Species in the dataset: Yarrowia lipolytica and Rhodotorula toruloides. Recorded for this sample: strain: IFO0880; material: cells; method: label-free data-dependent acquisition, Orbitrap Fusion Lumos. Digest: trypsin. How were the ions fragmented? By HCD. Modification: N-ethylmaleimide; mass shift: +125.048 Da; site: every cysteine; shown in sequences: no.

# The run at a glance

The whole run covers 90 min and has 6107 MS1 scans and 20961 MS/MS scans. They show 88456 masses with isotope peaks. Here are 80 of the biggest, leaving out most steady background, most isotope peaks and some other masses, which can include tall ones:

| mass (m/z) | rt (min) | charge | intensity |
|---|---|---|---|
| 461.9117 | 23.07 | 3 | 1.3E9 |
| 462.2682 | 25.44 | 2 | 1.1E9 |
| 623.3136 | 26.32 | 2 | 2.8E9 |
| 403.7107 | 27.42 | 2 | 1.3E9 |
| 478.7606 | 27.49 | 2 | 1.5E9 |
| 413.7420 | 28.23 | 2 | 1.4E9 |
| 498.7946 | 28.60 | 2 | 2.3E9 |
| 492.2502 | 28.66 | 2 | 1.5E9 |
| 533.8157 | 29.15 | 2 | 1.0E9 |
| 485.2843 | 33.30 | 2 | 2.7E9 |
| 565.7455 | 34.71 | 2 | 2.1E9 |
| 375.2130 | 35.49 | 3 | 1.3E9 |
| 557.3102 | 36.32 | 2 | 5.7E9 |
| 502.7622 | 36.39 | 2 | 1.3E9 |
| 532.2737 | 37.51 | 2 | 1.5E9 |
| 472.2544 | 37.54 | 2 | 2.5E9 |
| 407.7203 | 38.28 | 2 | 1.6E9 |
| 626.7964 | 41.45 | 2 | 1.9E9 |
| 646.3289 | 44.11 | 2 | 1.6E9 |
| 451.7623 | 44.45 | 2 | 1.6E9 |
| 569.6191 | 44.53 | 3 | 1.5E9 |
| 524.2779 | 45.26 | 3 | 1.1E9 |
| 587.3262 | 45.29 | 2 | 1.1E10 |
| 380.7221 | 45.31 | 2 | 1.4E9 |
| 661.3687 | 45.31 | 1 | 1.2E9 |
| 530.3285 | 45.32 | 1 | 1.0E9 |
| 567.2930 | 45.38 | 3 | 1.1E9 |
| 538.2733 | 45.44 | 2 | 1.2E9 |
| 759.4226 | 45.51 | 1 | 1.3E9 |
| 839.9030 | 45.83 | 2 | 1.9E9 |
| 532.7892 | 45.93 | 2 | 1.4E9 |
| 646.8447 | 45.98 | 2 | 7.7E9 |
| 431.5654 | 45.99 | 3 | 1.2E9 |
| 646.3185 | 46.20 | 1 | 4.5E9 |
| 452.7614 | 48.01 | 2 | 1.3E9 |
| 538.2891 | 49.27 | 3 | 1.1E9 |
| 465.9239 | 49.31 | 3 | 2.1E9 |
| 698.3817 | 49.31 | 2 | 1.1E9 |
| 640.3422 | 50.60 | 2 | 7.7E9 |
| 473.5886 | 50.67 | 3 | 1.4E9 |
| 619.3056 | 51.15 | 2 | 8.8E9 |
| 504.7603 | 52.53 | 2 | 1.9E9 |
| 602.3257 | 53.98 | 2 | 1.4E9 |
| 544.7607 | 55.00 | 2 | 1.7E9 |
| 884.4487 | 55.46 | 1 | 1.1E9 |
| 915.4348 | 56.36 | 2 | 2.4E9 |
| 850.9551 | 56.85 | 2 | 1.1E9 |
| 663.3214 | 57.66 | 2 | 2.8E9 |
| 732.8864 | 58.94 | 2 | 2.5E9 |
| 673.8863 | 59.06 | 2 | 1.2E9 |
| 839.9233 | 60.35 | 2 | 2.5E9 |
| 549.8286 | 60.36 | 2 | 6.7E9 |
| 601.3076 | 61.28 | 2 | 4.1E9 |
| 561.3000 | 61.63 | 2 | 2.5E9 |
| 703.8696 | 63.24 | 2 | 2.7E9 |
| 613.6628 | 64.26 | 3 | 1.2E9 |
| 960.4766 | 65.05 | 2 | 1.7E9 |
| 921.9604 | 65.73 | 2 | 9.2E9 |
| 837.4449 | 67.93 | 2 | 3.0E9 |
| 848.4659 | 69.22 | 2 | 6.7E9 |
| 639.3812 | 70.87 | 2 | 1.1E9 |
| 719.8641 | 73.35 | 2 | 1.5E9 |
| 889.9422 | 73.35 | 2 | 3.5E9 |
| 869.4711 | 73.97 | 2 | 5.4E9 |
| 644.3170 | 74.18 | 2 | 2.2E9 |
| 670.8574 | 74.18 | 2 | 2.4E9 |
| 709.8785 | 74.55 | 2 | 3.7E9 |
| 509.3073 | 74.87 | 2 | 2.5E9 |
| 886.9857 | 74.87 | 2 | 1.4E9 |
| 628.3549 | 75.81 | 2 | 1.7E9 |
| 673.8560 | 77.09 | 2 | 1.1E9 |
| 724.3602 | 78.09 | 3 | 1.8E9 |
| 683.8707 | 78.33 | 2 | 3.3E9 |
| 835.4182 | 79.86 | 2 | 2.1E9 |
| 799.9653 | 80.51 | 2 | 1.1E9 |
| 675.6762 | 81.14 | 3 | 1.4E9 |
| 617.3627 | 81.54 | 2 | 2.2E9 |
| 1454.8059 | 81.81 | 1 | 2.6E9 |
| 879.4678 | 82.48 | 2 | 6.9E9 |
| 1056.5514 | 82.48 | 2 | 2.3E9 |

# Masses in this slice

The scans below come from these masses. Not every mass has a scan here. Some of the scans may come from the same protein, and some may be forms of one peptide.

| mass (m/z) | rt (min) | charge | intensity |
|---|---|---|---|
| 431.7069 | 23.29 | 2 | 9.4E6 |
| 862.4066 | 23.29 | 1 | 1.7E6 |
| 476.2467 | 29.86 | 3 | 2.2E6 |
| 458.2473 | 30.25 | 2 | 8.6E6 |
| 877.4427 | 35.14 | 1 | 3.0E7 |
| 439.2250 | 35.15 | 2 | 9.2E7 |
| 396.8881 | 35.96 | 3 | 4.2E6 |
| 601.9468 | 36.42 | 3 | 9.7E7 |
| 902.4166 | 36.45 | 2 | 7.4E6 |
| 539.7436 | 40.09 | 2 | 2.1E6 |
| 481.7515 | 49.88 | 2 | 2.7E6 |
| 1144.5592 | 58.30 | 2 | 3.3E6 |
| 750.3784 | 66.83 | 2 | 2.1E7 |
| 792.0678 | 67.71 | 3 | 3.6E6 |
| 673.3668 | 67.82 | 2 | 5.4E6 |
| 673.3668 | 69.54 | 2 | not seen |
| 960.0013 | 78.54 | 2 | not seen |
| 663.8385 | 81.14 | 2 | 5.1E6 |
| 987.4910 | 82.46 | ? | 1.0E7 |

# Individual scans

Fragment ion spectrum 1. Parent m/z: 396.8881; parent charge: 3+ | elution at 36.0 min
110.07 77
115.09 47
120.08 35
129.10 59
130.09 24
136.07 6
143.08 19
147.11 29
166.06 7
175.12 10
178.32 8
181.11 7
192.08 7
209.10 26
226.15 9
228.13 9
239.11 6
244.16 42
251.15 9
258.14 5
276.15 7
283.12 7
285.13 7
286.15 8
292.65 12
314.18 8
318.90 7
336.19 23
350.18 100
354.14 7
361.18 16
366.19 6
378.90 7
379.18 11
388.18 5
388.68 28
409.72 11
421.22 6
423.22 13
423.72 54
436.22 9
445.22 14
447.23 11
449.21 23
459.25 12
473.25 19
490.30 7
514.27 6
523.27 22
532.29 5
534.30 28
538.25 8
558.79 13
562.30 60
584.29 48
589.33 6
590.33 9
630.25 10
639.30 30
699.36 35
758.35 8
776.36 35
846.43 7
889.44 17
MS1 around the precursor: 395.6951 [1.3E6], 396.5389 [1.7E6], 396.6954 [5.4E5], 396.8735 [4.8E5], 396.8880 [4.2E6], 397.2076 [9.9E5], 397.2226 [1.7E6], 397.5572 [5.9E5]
Sequences that fit:
#1 REYLHFVPK, probability 99%
From: Small ribosomal subunit protein uS17 (AAT19DRAFT_13898, A0A2T0AA83)
Assignments: immonium H (110.07) | immonium F (120.08) | y(1)-18 (129.10) | y(1)-17 (130.09) | immonium Y (136.07) | y(1) (147.11) | y(2)-18 (226.15) | y(2) (244.16) | int(LH) (251.15) | int(HF) (285.13) | b(2) (286.15) | y(5)^2 (314.18) | b(5)^2 (350.18) | a(3) (421.22) | b(6)^2 (423.72) | b(3) (449.21) | b(7)^2 (473.25) | y(4) (490.30) | a(4) (534.30) | b(4) (562.30) | b(5) (699.36) | b(6) (846.43)
Another precursor seems to contribute: AAGVIHTDFEK, 3+, precursor 396.54. Ions: b(2) (143.08) | y(2) (276.15) | y(3) (423.22) | y(4) (538.25) | y(5) (639.30) | y(6) (776.36) | y(7) (889.44)

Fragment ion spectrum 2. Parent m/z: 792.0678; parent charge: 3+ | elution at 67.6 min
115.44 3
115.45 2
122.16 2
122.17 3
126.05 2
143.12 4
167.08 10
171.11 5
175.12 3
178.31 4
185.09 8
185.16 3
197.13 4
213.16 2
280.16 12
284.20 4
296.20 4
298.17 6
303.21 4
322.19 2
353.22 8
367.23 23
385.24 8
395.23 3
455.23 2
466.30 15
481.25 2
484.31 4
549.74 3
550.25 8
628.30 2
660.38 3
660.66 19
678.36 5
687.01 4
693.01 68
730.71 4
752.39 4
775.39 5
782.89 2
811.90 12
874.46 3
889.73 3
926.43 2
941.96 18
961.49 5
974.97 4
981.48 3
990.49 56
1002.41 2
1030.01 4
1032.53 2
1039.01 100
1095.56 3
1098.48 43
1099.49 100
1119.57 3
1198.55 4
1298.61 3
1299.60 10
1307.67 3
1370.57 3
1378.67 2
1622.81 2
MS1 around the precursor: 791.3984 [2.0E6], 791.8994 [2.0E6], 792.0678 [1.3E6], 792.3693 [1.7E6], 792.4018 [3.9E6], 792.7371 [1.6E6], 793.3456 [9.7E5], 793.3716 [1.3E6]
Sequences that fit:
#1 PSLPPPYPFASTSASVDEIDRK, probability 99%
From: Histone-lysine N-methyltransferase, H3 lysine-36 specific (AAT19DRAFT_10568, A0A2S9ZZ29)
Assignments: b(2)-18 (167.08) | b(2) (185.09) | b(3)-18 (280.16) | b(3) (298.17) | y(2) (303.21) | a(4) (367.23) | b(4) (395.23) | y(8)^2 (481.25) | y(5) (660.38) | y(19)^3 (693.01) | y(20)^3 (730.71) | b(7) (752.39) | y(6) (775.39) | y(15)^2 (811.90) | y(7) (874.46) | y(17)^2 (941.96) | y(8) (961.49) | y(18)-18^2 (981.48) | y(18)^2 (990.49) | y(19)-18^2 (1030.01) | y(9) (1032.53) | y(19)^2 (1039.01) | y(20)^2 (1095.56) | y(10) (1119.57) | y(12) (1307.67) | y(13) (1378.67) | y(15) (1622.81)

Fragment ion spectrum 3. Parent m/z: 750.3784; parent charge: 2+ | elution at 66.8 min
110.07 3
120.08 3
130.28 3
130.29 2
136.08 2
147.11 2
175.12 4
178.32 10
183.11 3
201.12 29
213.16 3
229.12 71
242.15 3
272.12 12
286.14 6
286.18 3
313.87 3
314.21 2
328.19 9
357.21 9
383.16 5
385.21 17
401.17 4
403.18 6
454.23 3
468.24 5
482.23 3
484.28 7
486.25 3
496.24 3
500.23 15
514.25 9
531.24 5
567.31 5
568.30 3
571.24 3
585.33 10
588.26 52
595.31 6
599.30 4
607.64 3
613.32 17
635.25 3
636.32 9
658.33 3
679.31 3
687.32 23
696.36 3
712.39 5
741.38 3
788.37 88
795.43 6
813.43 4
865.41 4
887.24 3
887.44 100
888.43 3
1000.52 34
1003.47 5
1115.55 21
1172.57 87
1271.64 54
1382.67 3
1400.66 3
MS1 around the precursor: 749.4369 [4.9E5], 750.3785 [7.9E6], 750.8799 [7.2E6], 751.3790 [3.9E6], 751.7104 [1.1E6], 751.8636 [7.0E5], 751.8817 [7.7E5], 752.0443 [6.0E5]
Sequences that fit:
#1 VEVGDIVTVGQCR, probability 99%
From: Small ribosomal subunit protein uS17 (AAT19DRAFT_13898, A0A2T0AA83)
Assignments: y(1) (175.12) | a(2) (201.12) | b(2) (229.12) | int(VGD) (272.12) | int(EVG) (286.14) | int(IVT) (314.21) | b(3) (328.19) | a(4) (357.21) | b(4) (385.21) | int(EVGD) (401.17) | y(2) (403.18) | b(5)-18 (482.23) | b(5) (500.23) | y(3) (531.24) | a(6) (585.33) | y(4) (588.26) | b(6)-18 (595.31) | b(6) (613.32) | y(11)^2 (636.32) | y(5) (687.32) | b(7) (712.39) | y(6) (788.37) | b(8)-18 (795.43) | b(8) (813.43) | y(7) (887.44) | y(8) (1000.52) | y(9) (1115.55) | y(10) (1172.57) | y(11) (1271.64) | y(12)-18 (1382.67)

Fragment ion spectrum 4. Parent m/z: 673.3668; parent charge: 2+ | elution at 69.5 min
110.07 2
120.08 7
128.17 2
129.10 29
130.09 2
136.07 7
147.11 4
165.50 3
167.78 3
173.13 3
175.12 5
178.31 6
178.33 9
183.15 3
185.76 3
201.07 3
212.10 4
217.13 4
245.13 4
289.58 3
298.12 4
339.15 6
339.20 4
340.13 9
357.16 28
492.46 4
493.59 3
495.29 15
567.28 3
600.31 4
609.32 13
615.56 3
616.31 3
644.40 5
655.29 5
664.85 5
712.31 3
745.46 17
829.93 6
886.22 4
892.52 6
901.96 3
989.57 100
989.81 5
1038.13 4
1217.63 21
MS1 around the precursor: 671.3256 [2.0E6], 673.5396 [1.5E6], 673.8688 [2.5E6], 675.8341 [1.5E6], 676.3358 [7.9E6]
Sequences that fit:
#1 KCPFTGLVSIR, probability 99%
From: Small ribosomal subunit protein uS17 (AAT19DRAFT_13898, A0A2T0AA83)
Assignments: immonium F (120.08) | y(1) (175.12) | int(PF-28) (217.13) | int(PF) (245.13) | b(2)-18 (339.15) | b(2)-17 (340.13) | b(2) (357.16) | y(9)^2 (495.29) | y(10)-18^2 (600.31) | y(10)^2 (609.32) | y(6) (644.40) | p-17^2 (664.85) | y(7) (745.46) | y(8) (892.52) | y(9) (989.57) | y(10) (1217.63)

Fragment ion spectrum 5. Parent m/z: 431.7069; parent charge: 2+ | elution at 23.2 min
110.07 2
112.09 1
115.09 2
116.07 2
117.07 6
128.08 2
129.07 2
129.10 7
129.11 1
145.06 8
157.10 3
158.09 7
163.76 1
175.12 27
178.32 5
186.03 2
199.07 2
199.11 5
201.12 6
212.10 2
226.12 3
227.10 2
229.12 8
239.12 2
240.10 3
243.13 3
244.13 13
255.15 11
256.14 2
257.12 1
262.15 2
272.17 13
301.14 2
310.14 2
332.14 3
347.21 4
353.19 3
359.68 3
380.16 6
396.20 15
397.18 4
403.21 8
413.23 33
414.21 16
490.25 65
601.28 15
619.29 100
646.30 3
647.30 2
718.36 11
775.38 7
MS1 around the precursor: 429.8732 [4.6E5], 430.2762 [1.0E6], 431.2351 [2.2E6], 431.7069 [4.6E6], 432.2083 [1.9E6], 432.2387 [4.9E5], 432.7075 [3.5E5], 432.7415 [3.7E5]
Sequences that fit:
#1 SGVESMPR, probability 99%
From: Cytochrome oxidase complex assembly protein 1-domain containing protein (FGENESH: predicted gene_5.374, A0A0K3CDI0)
Assignments: immonium R-17 (112.09) | a(2) (117.07) | int(GV-28) (129.10) | b(2) (145.06) | int(GV) (157.10) | y(1)-17 (158.09) | y(1) (175.12) | int(VE-28) (201.12) | b(3)-18 (226.12) | int(VE) (229.12) | b(3) (244.13) | y(2)-17 (255.15) | y(2) (272.17) | y(5)-18^2 (301.14) | y(6)^2 (359.68) | y(3) (403.21) | y(4) (490.25) | y(5)-18 (601.28) | y(5) (619.29) | y(6) (718.36) | y(7) (775.38)

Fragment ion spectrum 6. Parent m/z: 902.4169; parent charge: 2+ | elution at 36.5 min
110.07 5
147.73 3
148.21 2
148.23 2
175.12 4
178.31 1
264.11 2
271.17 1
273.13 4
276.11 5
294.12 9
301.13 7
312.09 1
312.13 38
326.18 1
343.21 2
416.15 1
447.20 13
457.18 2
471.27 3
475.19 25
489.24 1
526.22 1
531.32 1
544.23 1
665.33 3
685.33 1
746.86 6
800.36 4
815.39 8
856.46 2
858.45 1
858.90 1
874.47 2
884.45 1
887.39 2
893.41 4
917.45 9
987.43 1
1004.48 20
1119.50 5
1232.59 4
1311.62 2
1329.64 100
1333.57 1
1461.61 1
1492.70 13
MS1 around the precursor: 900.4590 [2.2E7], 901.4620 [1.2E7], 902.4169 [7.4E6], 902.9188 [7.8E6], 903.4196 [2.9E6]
Sequences that fit:
#1 SSHYPLDSPGYEQPAR, probability 99%
From: Uncharacterized protein (FGENESH: predicted gene_9.495, A0A0K3CK34)
Assignments: immonium H (110.07) | y(1) (175.12) | int(HY-28) (273.13) | b(3)-18 (294.12) | int(HY) (301.13) | b(3) (312.13) | y(3) (343.21) | a(4) (447.20) | b(4)-18 (457.18) | y(4) (471.27) | b(4) (475.19) | int(YPLD) (489.24) | y(12)^2 (665.33) | b(6) (685.33) | y(13)^2 (746.86) | b(7) (800.36) | y(14)^2 (815.39) | y(15)^2 (858.90) | b(8) (887.39) | p-18^2 (893.41) | y(8) (917.45) | y(9) (1004.48) | y(10) (1119.50) | y(11) (1232.59) | y(12)-18 (1311.62) | y(12) (1329.64) | b(12) (1333.57) | b(13) (1461.61) | y(13) (1492.70)

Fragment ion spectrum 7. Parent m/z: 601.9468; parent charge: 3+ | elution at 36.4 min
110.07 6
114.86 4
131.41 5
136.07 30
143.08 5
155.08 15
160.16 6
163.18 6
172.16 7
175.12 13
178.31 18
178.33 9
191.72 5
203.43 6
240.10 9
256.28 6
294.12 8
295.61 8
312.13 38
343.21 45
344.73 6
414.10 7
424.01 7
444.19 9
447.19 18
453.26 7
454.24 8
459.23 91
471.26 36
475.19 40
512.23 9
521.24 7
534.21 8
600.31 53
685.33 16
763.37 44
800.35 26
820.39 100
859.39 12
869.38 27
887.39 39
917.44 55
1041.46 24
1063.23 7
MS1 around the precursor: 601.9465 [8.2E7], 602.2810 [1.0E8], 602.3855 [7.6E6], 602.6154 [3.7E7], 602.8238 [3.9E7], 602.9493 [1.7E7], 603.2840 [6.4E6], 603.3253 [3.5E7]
Same neutral mass as scan 6, in a different charge state and at about the same time. The peaks in common include that scan's b(4), b(6), b(7), b(8), y(1), y(3), y(4) and y(8).
Sequences that fit:
#1 SSHYPLDSPGYEQPAR, probability 99%
From: Uncharacterized protein (FGENESH: predicted gene_9.495, A0A0K3CK34)
Assignments: immonium H (110.07) | immonium Y (136.07) | int(PG) (155.08) | y(1) (175.12) | b(3)-18 (294.12) | b(3) (312.13) | y(3) (343.21) | b(8)^2 (444.19) | a(4) (447.19) | y(4)-18 (453.26) | y(4)-17 (454.24) | y(8)^2 (459.23) | y(4) (471.26) | b(4) (475.19) | b(10)-18^2 (512.23) | b(10)^2 (521.24) | y(5) (600.31) | b(6) (685.33) | y(6) (763.37) | b(7) (800.35) | y(7) (820.39) | a(8) (859.39) | b(8)-18 (869.38) | b(8) (887.39) | y(8) (917.44) | b(10) (1041.46)

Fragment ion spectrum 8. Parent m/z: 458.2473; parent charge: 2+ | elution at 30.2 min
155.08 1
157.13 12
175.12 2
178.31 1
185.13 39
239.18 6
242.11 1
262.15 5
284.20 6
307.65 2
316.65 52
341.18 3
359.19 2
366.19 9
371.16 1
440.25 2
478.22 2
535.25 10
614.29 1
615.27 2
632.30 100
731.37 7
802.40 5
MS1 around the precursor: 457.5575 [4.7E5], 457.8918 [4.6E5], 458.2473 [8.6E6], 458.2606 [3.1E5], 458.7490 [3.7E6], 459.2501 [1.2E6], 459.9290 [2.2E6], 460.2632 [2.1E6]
Sequences that fit:
#1 LAVPGSESR, probability 99%
From: Proteophosphoglycan ppg4 (AAT19DRAFT_13080, A0A2T0ADI1)
Assignments: int(PG) (155.08) | a(2) (157.13) | y(1) (175.12) | b(2) (185.13) | int(PGS) (242.11) | y(2) (262.15) | b(3) (284.20) | y(6)-18^2 (307.65) | y(6)^2 (316.65) | int(VPGS) (341.18) | y(7)^2 (366.19) | int(PGSE) (371.16) | y(4) (478.22) | y(5) (535.25) | y(6)-18 (614.29) | y(6)-17 (615.27) | y(6) (632.30) | y(7) (731.37) | y(8) (802.40)

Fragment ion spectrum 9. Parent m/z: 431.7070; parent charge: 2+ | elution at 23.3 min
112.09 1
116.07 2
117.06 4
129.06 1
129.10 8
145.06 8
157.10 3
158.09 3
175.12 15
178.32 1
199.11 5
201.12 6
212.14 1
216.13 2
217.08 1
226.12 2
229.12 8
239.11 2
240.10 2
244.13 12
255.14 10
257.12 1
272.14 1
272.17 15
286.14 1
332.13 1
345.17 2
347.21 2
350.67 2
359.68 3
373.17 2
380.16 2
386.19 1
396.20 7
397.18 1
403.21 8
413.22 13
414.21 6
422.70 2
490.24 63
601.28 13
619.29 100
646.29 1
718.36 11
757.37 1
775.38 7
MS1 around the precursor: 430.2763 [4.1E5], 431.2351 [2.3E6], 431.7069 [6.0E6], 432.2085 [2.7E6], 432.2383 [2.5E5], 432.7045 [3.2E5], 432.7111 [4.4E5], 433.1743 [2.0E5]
The same precursor as scan 5 and at about the same time. The peaks in common include scan 5's y(1), y(2), y(3), y(4), y(5), y(6), y(6)^2 and y(7).
Sequences that fit:
#1 SGVESMPR, probability 99%
From: Cytochrome oxidase complex assembly protein 1-domain containing protein (FGENESH: predicted gene_5.374, A0A0K3CDI0)
Assignments: immonium R-17 (112.09) | a(2) (117.06) | int(GV-28) (129.10) | b(2) (145.06) | int(GV) (157.10) | y(1)-17 (158.09) | y(1) (175.12) | int(VE-28) (201.12) | a(3) (216.13) | int(ES) (217.08) | b(3)-18 (226.12) | int(VE) (229.12) | b(3) (244.13) | y(2)-17 (255.14) | y(2) (272.17) | a(4) (345.17) | y(6)-18^2 (350.67) | y(6)^2 (359.68) | b(4) (373.17) | y(3)-17 (386.19) | y(3) (403.21) | p-18^2 (422.70) | y(4) (490.24) | y(5)-18 (601.28) | y(5) (619.29) | y(6) (718.36) | y(7)-18 (757.37) | y(7) (775.38)

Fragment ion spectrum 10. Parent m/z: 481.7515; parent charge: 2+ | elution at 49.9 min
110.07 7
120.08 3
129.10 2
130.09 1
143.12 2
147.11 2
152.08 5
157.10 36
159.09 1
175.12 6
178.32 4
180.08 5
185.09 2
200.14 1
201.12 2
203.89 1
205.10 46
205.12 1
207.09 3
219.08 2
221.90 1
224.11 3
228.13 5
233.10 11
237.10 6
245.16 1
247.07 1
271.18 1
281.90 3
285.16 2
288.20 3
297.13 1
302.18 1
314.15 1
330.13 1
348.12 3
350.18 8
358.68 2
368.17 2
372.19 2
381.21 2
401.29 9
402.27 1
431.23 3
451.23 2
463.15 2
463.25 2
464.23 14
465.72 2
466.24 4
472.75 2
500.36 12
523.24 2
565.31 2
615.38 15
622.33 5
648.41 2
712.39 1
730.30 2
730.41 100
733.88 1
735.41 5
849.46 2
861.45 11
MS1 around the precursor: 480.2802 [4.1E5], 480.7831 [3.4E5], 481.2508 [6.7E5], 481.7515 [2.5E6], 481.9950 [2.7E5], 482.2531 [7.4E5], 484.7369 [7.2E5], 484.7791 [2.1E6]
Sequences that fit:
#1 TMDDVILR, probability 99%
From: PIN domain-containing protein (FGENESH: predicted gene_3.568, A0A0K3CGD3)
Assignments: y(1) (175.12) | a(2) (205.10) | b(2) (233.10) | int(MD) (247.07) | y(2)-17 (271.18) | y(2) (288.20) | int(DDV) (330.13) | b(3) (348.12) | y(3) (401.29) | y(7)^2 (431.23) | b(4) (463.15) | p-18^2 (472.75) | y(4) (500.36) | y(5) (615.38) | y(6)-18 (712.39) | y(6) (730.41) | y(7) (861.45)

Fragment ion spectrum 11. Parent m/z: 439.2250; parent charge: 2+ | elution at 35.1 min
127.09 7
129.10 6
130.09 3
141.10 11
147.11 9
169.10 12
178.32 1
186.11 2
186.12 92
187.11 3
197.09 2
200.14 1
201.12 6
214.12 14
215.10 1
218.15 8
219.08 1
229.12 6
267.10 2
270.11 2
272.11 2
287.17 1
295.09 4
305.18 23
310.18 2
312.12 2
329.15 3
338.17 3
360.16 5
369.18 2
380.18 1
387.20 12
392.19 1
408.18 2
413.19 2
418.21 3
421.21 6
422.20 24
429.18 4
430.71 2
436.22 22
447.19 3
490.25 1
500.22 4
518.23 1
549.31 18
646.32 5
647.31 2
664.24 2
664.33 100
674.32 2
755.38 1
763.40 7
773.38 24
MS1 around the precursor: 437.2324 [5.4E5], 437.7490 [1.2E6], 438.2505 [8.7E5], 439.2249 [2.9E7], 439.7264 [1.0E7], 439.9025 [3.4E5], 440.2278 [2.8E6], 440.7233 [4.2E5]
Sequences that fit:
#1 NVDIMSAK, probability 99%
From: Mitochondrial import inner membrane translocase subunit TIM44 (RHTO0S_01e15258g, A0A061AEZ6)
Assignments: y(1)-18 (129.10) | y(1)-17 (130.09) | y(1) (147.11) | a(2) (186.12) | int(VD-28) (187.11) | b(2)-17 (197.09) | y(2)-18 (200.14) | y(2)-17 (201.12) | b(2) (214.12) | int(VD) (215.10) | y(2) (218.15) | int(MS) (219.08) | int(DI) (229.12) | y(3)-18 (287.17) | y(3) (305.18) | b(3)-17 (312.12) | b(3) (329.15) | int(DIM) (360.16) | y(4)-18 (418.21) | p-17^2 (430.71) | y(4) (436.22) | int(DIMS) (447.19) | y(5) (549.31) | y(6)-18 (646.32) | y(6)-17 (647.31) | y(6) (664.33) | y(7) (763.40)

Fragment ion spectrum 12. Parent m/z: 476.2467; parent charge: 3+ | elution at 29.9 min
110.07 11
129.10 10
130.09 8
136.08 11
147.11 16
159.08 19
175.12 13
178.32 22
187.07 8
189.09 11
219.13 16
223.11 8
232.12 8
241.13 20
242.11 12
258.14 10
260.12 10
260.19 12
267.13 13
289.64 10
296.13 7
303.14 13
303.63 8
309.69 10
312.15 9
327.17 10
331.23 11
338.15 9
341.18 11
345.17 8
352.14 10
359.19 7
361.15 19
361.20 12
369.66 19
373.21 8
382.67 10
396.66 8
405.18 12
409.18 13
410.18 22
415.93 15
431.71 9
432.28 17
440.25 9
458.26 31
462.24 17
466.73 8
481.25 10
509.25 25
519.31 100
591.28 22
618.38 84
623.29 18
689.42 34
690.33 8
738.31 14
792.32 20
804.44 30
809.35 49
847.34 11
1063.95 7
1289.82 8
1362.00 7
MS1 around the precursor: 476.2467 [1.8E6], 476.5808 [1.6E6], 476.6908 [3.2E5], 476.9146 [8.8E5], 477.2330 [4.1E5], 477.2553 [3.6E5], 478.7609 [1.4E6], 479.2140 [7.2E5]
Sequences that fit:
#1 TGHNVNDAVSTALK, probability 99%
From: Mitochondrial import inner membrane translocase subunit TIM44 (RHTO0S_01e15258g, A0A061AEZ6)
Assignments: immonium H (110.07) | y(1)-18 (129.10) | y(1)-17 (130.09) | y(1) (147.11) | b(2) (159.08) | int(DA) (187.07) | int(ST) (189.09) | int(STA-18) (242.11) | int(AVS) (258.14) | int(STA) (260.12) | y(2) (260.19) | b(3) (296.13) | b(6)-18^2 (303.14) | b(6)-17^2 (303.63) | y(6)^2 (309.69) | b(6)^2 (312.15) | y(3) (331.23) | int(AVST) (359.19) | b(7)-17^2 (361.15) | b(7)^2 (369.66) | int(STAL) (373.21) | b(8)-17^2 (396.66) | b(8)^2 (405.18) | b(4) (410.18) | y(4) (432.28) | a(5) (481.25) | b(5) (509.25) | y(5) (519.31) | y(6) (618.38) | b(6) (623.29) | y(7) (689.42) | b(7) (738.31) | b(8)-17 (792.32) | y(8) (804.44) | b(8) (809.35)

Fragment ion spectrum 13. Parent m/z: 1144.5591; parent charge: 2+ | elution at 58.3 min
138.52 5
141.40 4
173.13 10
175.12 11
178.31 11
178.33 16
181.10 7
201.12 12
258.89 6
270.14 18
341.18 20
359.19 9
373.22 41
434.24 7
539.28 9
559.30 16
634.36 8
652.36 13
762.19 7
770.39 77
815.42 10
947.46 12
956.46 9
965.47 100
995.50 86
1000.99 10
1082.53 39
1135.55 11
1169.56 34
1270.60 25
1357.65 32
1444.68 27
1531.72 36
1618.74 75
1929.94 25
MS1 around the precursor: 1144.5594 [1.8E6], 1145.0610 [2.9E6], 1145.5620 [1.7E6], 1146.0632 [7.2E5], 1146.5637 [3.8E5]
Sequences that fit:
#1 SLSAPTLSSSSTSSPQPNWPTR, probability 99%
From: Uncharacterized protein (FGENESH: predicted gene_9.495, A0A0K3CK34)
Assignments: a(2) (173.13) | y(1) (175.12) | b(2) (201.12) | b(3)-18 (270.14) | b(4)-18 (341.18) | b(4) (359.19) | y(3) (373.22) | b(6)-18 (539.28) | y(4) (559.30) | b(7)-18 (652.36) | y(6) (770.39) | y(18)-18^2 (956.46) | y(18)^2 (965.47) | y(8) (995.50) | y(19)^2 (1000.99) | y(9) (1082.53) | p-18^2 (1135.55) | y(10) (1169.56) | y(11) (1270.60) | y(12) (1357.65) | y(13) (1444.68) | y(14) (1531.72) | y(15) (1618.74) | y(18) (1929.94)

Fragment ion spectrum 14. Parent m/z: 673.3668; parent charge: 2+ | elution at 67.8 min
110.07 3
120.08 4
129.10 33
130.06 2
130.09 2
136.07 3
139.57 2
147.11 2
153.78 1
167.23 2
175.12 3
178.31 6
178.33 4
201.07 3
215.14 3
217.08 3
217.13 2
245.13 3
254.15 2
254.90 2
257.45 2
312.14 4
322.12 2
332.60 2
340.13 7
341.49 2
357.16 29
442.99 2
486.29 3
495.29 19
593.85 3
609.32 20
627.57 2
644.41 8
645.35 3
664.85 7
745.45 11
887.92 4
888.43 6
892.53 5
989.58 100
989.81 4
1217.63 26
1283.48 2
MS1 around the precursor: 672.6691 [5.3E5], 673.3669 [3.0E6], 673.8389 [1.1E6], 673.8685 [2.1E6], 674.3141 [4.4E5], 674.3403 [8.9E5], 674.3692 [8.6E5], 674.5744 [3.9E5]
The same precursor as scan 4, but 2 min earlier. The peaks in common include that scan's y(1), y(6), y(7), y(8), y(9), y(9)^2, y(10) and y(10)^2.
Sequences that fit:
#1 KCPFTGLVSIR, probability 99%
From: Small ribosomal subunit protein uS17 (AAT19DRAFT_13898, A0A2T0AA83)
Assignments: immonium F (120.08) | y(1) (175.12) | int(PF-28) (217.13) | int(PF) (245.13) | b(2)-17 (340.13) | b(2) (357.16) | y(9)-18^2 (486.29) | y(9)^2 (495.29) | y(10)^2 (609.32) | y(6) (644.41) | p-17^2 (664.85) | y(7) (745.45) | y(8) (892.53) | y(9) (989.58) | y(10) (1217.63)

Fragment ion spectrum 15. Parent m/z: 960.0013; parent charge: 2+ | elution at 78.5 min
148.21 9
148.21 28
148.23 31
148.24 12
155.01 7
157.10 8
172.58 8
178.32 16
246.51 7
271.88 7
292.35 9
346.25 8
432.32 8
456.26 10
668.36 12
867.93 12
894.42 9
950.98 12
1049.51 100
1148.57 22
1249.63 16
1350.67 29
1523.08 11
Sequences that fit:
#1 LAPSSITTVPNWTTFAGR, probability 90%
From: PIN domain-like protein (AAT19DRAFT_11868, A0A2S9ZVR1)
Assignments: y(16)^2 (867.93) | p-18^2 (950.98) | y(9) (1049.51) | y(10) (1148.57) | y(11) (1249.63) | y(12) (1350.67)

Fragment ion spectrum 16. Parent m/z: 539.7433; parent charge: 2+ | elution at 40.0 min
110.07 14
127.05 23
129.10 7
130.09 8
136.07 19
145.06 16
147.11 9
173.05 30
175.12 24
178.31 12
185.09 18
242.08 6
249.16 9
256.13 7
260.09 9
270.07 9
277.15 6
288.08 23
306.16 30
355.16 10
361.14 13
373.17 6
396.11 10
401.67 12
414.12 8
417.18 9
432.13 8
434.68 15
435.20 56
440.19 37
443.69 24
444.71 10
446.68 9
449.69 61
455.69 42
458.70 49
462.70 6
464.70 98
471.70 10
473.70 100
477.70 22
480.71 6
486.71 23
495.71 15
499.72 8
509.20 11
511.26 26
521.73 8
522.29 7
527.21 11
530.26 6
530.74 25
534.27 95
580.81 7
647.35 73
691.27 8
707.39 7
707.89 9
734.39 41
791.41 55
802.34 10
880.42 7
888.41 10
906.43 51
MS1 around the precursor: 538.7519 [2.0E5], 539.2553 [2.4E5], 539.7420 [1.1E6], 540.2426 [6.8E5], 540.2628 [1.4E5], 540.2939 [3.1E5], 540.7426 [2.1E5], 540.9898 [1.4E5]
Sequences that fit:
#1 GDDGSLVEMR, probability 99%
From: CDP-diacylglycerol--glycerol-3-phosphate 3-phosphatidyltransferase (AAT19DRAFT_12596, A0A2T0AGP1)
Assignments: a(2) (145.06) | b(2) (173.05) | y(1) (175.12) | a(3) (260.09) | b(3)-18 (270.07) | b(3) (288.08) | y(2) (306.16) | int(DGSL) (373.17) | b(5)-18 (414.12) | b(5) (432.13) | y(3) (435.20) | y(8)-18^2 (444.71) | b(6)-18 (527.21) | p-18^2 (530.74) | y(4) (534.27) | y(5) (647.35) | y(6) (734.39) | y(7) (791.41) | y(8)-18 (888.41) | y(8) (906.43)

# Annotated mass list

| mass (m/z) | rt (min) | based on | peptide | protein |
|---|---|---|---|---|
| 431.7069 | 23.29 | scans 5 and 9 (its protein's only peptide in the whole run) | SGVESMPR | Cytochrome oxidase complex assembly protein 1-domain containing protein (A0A0K3CDI0) (rests on one peptide) |
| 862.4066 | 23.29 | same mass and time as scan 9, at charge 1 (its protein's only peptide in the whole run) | SGVESMPR | Cytochrome oxidase complex assembly protein 1-domain containing protein (A0A0K3CDI0) (rests on one peptide) |
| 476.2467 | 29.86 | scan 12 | TGHNVNDAVSTALK | Mitochondrial import inner membrane translocase subunit TIM44 (A0A061AEZ6) |
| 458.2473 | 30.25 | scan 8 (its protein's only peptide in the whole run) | LAVPGSESR | Proteophosphoglycan ppg4 (A0A2T0ADI1) (rests on one peptide) |
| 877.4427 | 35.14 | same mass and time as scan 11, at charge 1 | NVDIMSAK | Mitochondrial import inner membrane translocase subunit TIM44 (A0A061AEZ6) |
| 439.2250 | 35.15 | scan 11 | NVDIMSAK | Mitochondrial import inner membrane translocase subunit TIM44 (A0A061AEZ6) |
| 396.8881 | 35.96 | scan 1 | REYLHFVPK | Small ribosomal subunit protein uS17 (A0A2T0AA83) |
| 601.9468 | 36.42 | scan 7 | SSHYPLDSPGYEQPAR | Uncharacterized protein (A0A0K3CK34) |
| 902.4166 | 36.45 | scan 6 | SSHYPLDSPGYEQPAR | Uncharacterized protein (A0A0K3CK34) |
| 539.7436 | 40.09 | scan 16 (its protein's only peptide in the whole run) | GDDGSLVEMR | CDP-diacylglycerol--glycerol-3-phosphate 3-phosphatidyltransferase (A0A2T0AGP1) (rests on one peptide) |
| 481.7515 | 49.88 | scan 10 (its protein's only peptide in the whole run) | TMDDVILR | PIN domain-containing protein (A0A0K3CGD3) (rests on one peptide) |
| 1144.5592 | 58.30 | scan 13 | SLSAPTLSSSSTSSPQPNWPTR | Uncharacterized protein (A0A0K3CK34) |
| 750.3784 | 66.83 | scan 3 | VEVGDIVTVGQCR | Small ribosomal subunit protein uS17 (A0A2T0AA83) |
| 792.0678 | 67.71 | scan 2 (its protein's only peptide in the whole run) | PSLPPPYPFASTSASVDEIDRK | Histone-lysine N-methyltransferase, H3 lysine-36 specific (A0A2S9ZZ29) (rests on one peptide) |
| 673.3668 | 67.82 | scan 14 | KCPFTGLVSIR | Small ribosomal subunit protein uS17 (A0A2T0AA83) |
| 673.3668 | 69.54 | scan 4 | KCPFTGLVSIR | Small ribosomal subunit protein uS17 (A0A2T0AA83) |
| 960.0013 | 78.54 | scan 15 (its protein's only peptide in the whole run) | LAPSSITTVPNWTTFAGR | PIN domain-like protein (A0A2S9ZVR1) (rests on one peptide) |
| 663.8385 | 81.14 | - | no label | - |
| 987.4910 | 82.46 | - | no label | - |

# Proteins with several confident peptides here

- Scans 1, 3, 4 and 14: 3 peptides of Small ribosomal subunit protein uS17 (AAT19DRAFT_13898, A0A2T0AA83). These scans cover residues 57-67, 88-96 and 117-129 of its 173 residues.
- Scans 6, 7 and 13: 2 peptides of Uncharacterized protein (FGENESH: predicted gene_9.495, A0A0K3CK34). These scans cover residues 358-373 and 943-964 of its 1016 residues.
- Scans 11 and 12: 2 peptides of Mitochondrial import inner membrane translocase subunit TIM44 (RHTO0S_01e15258g, A0A061AEZ6). These scans cover residues 141-154 and 390-397 of its 468 residues.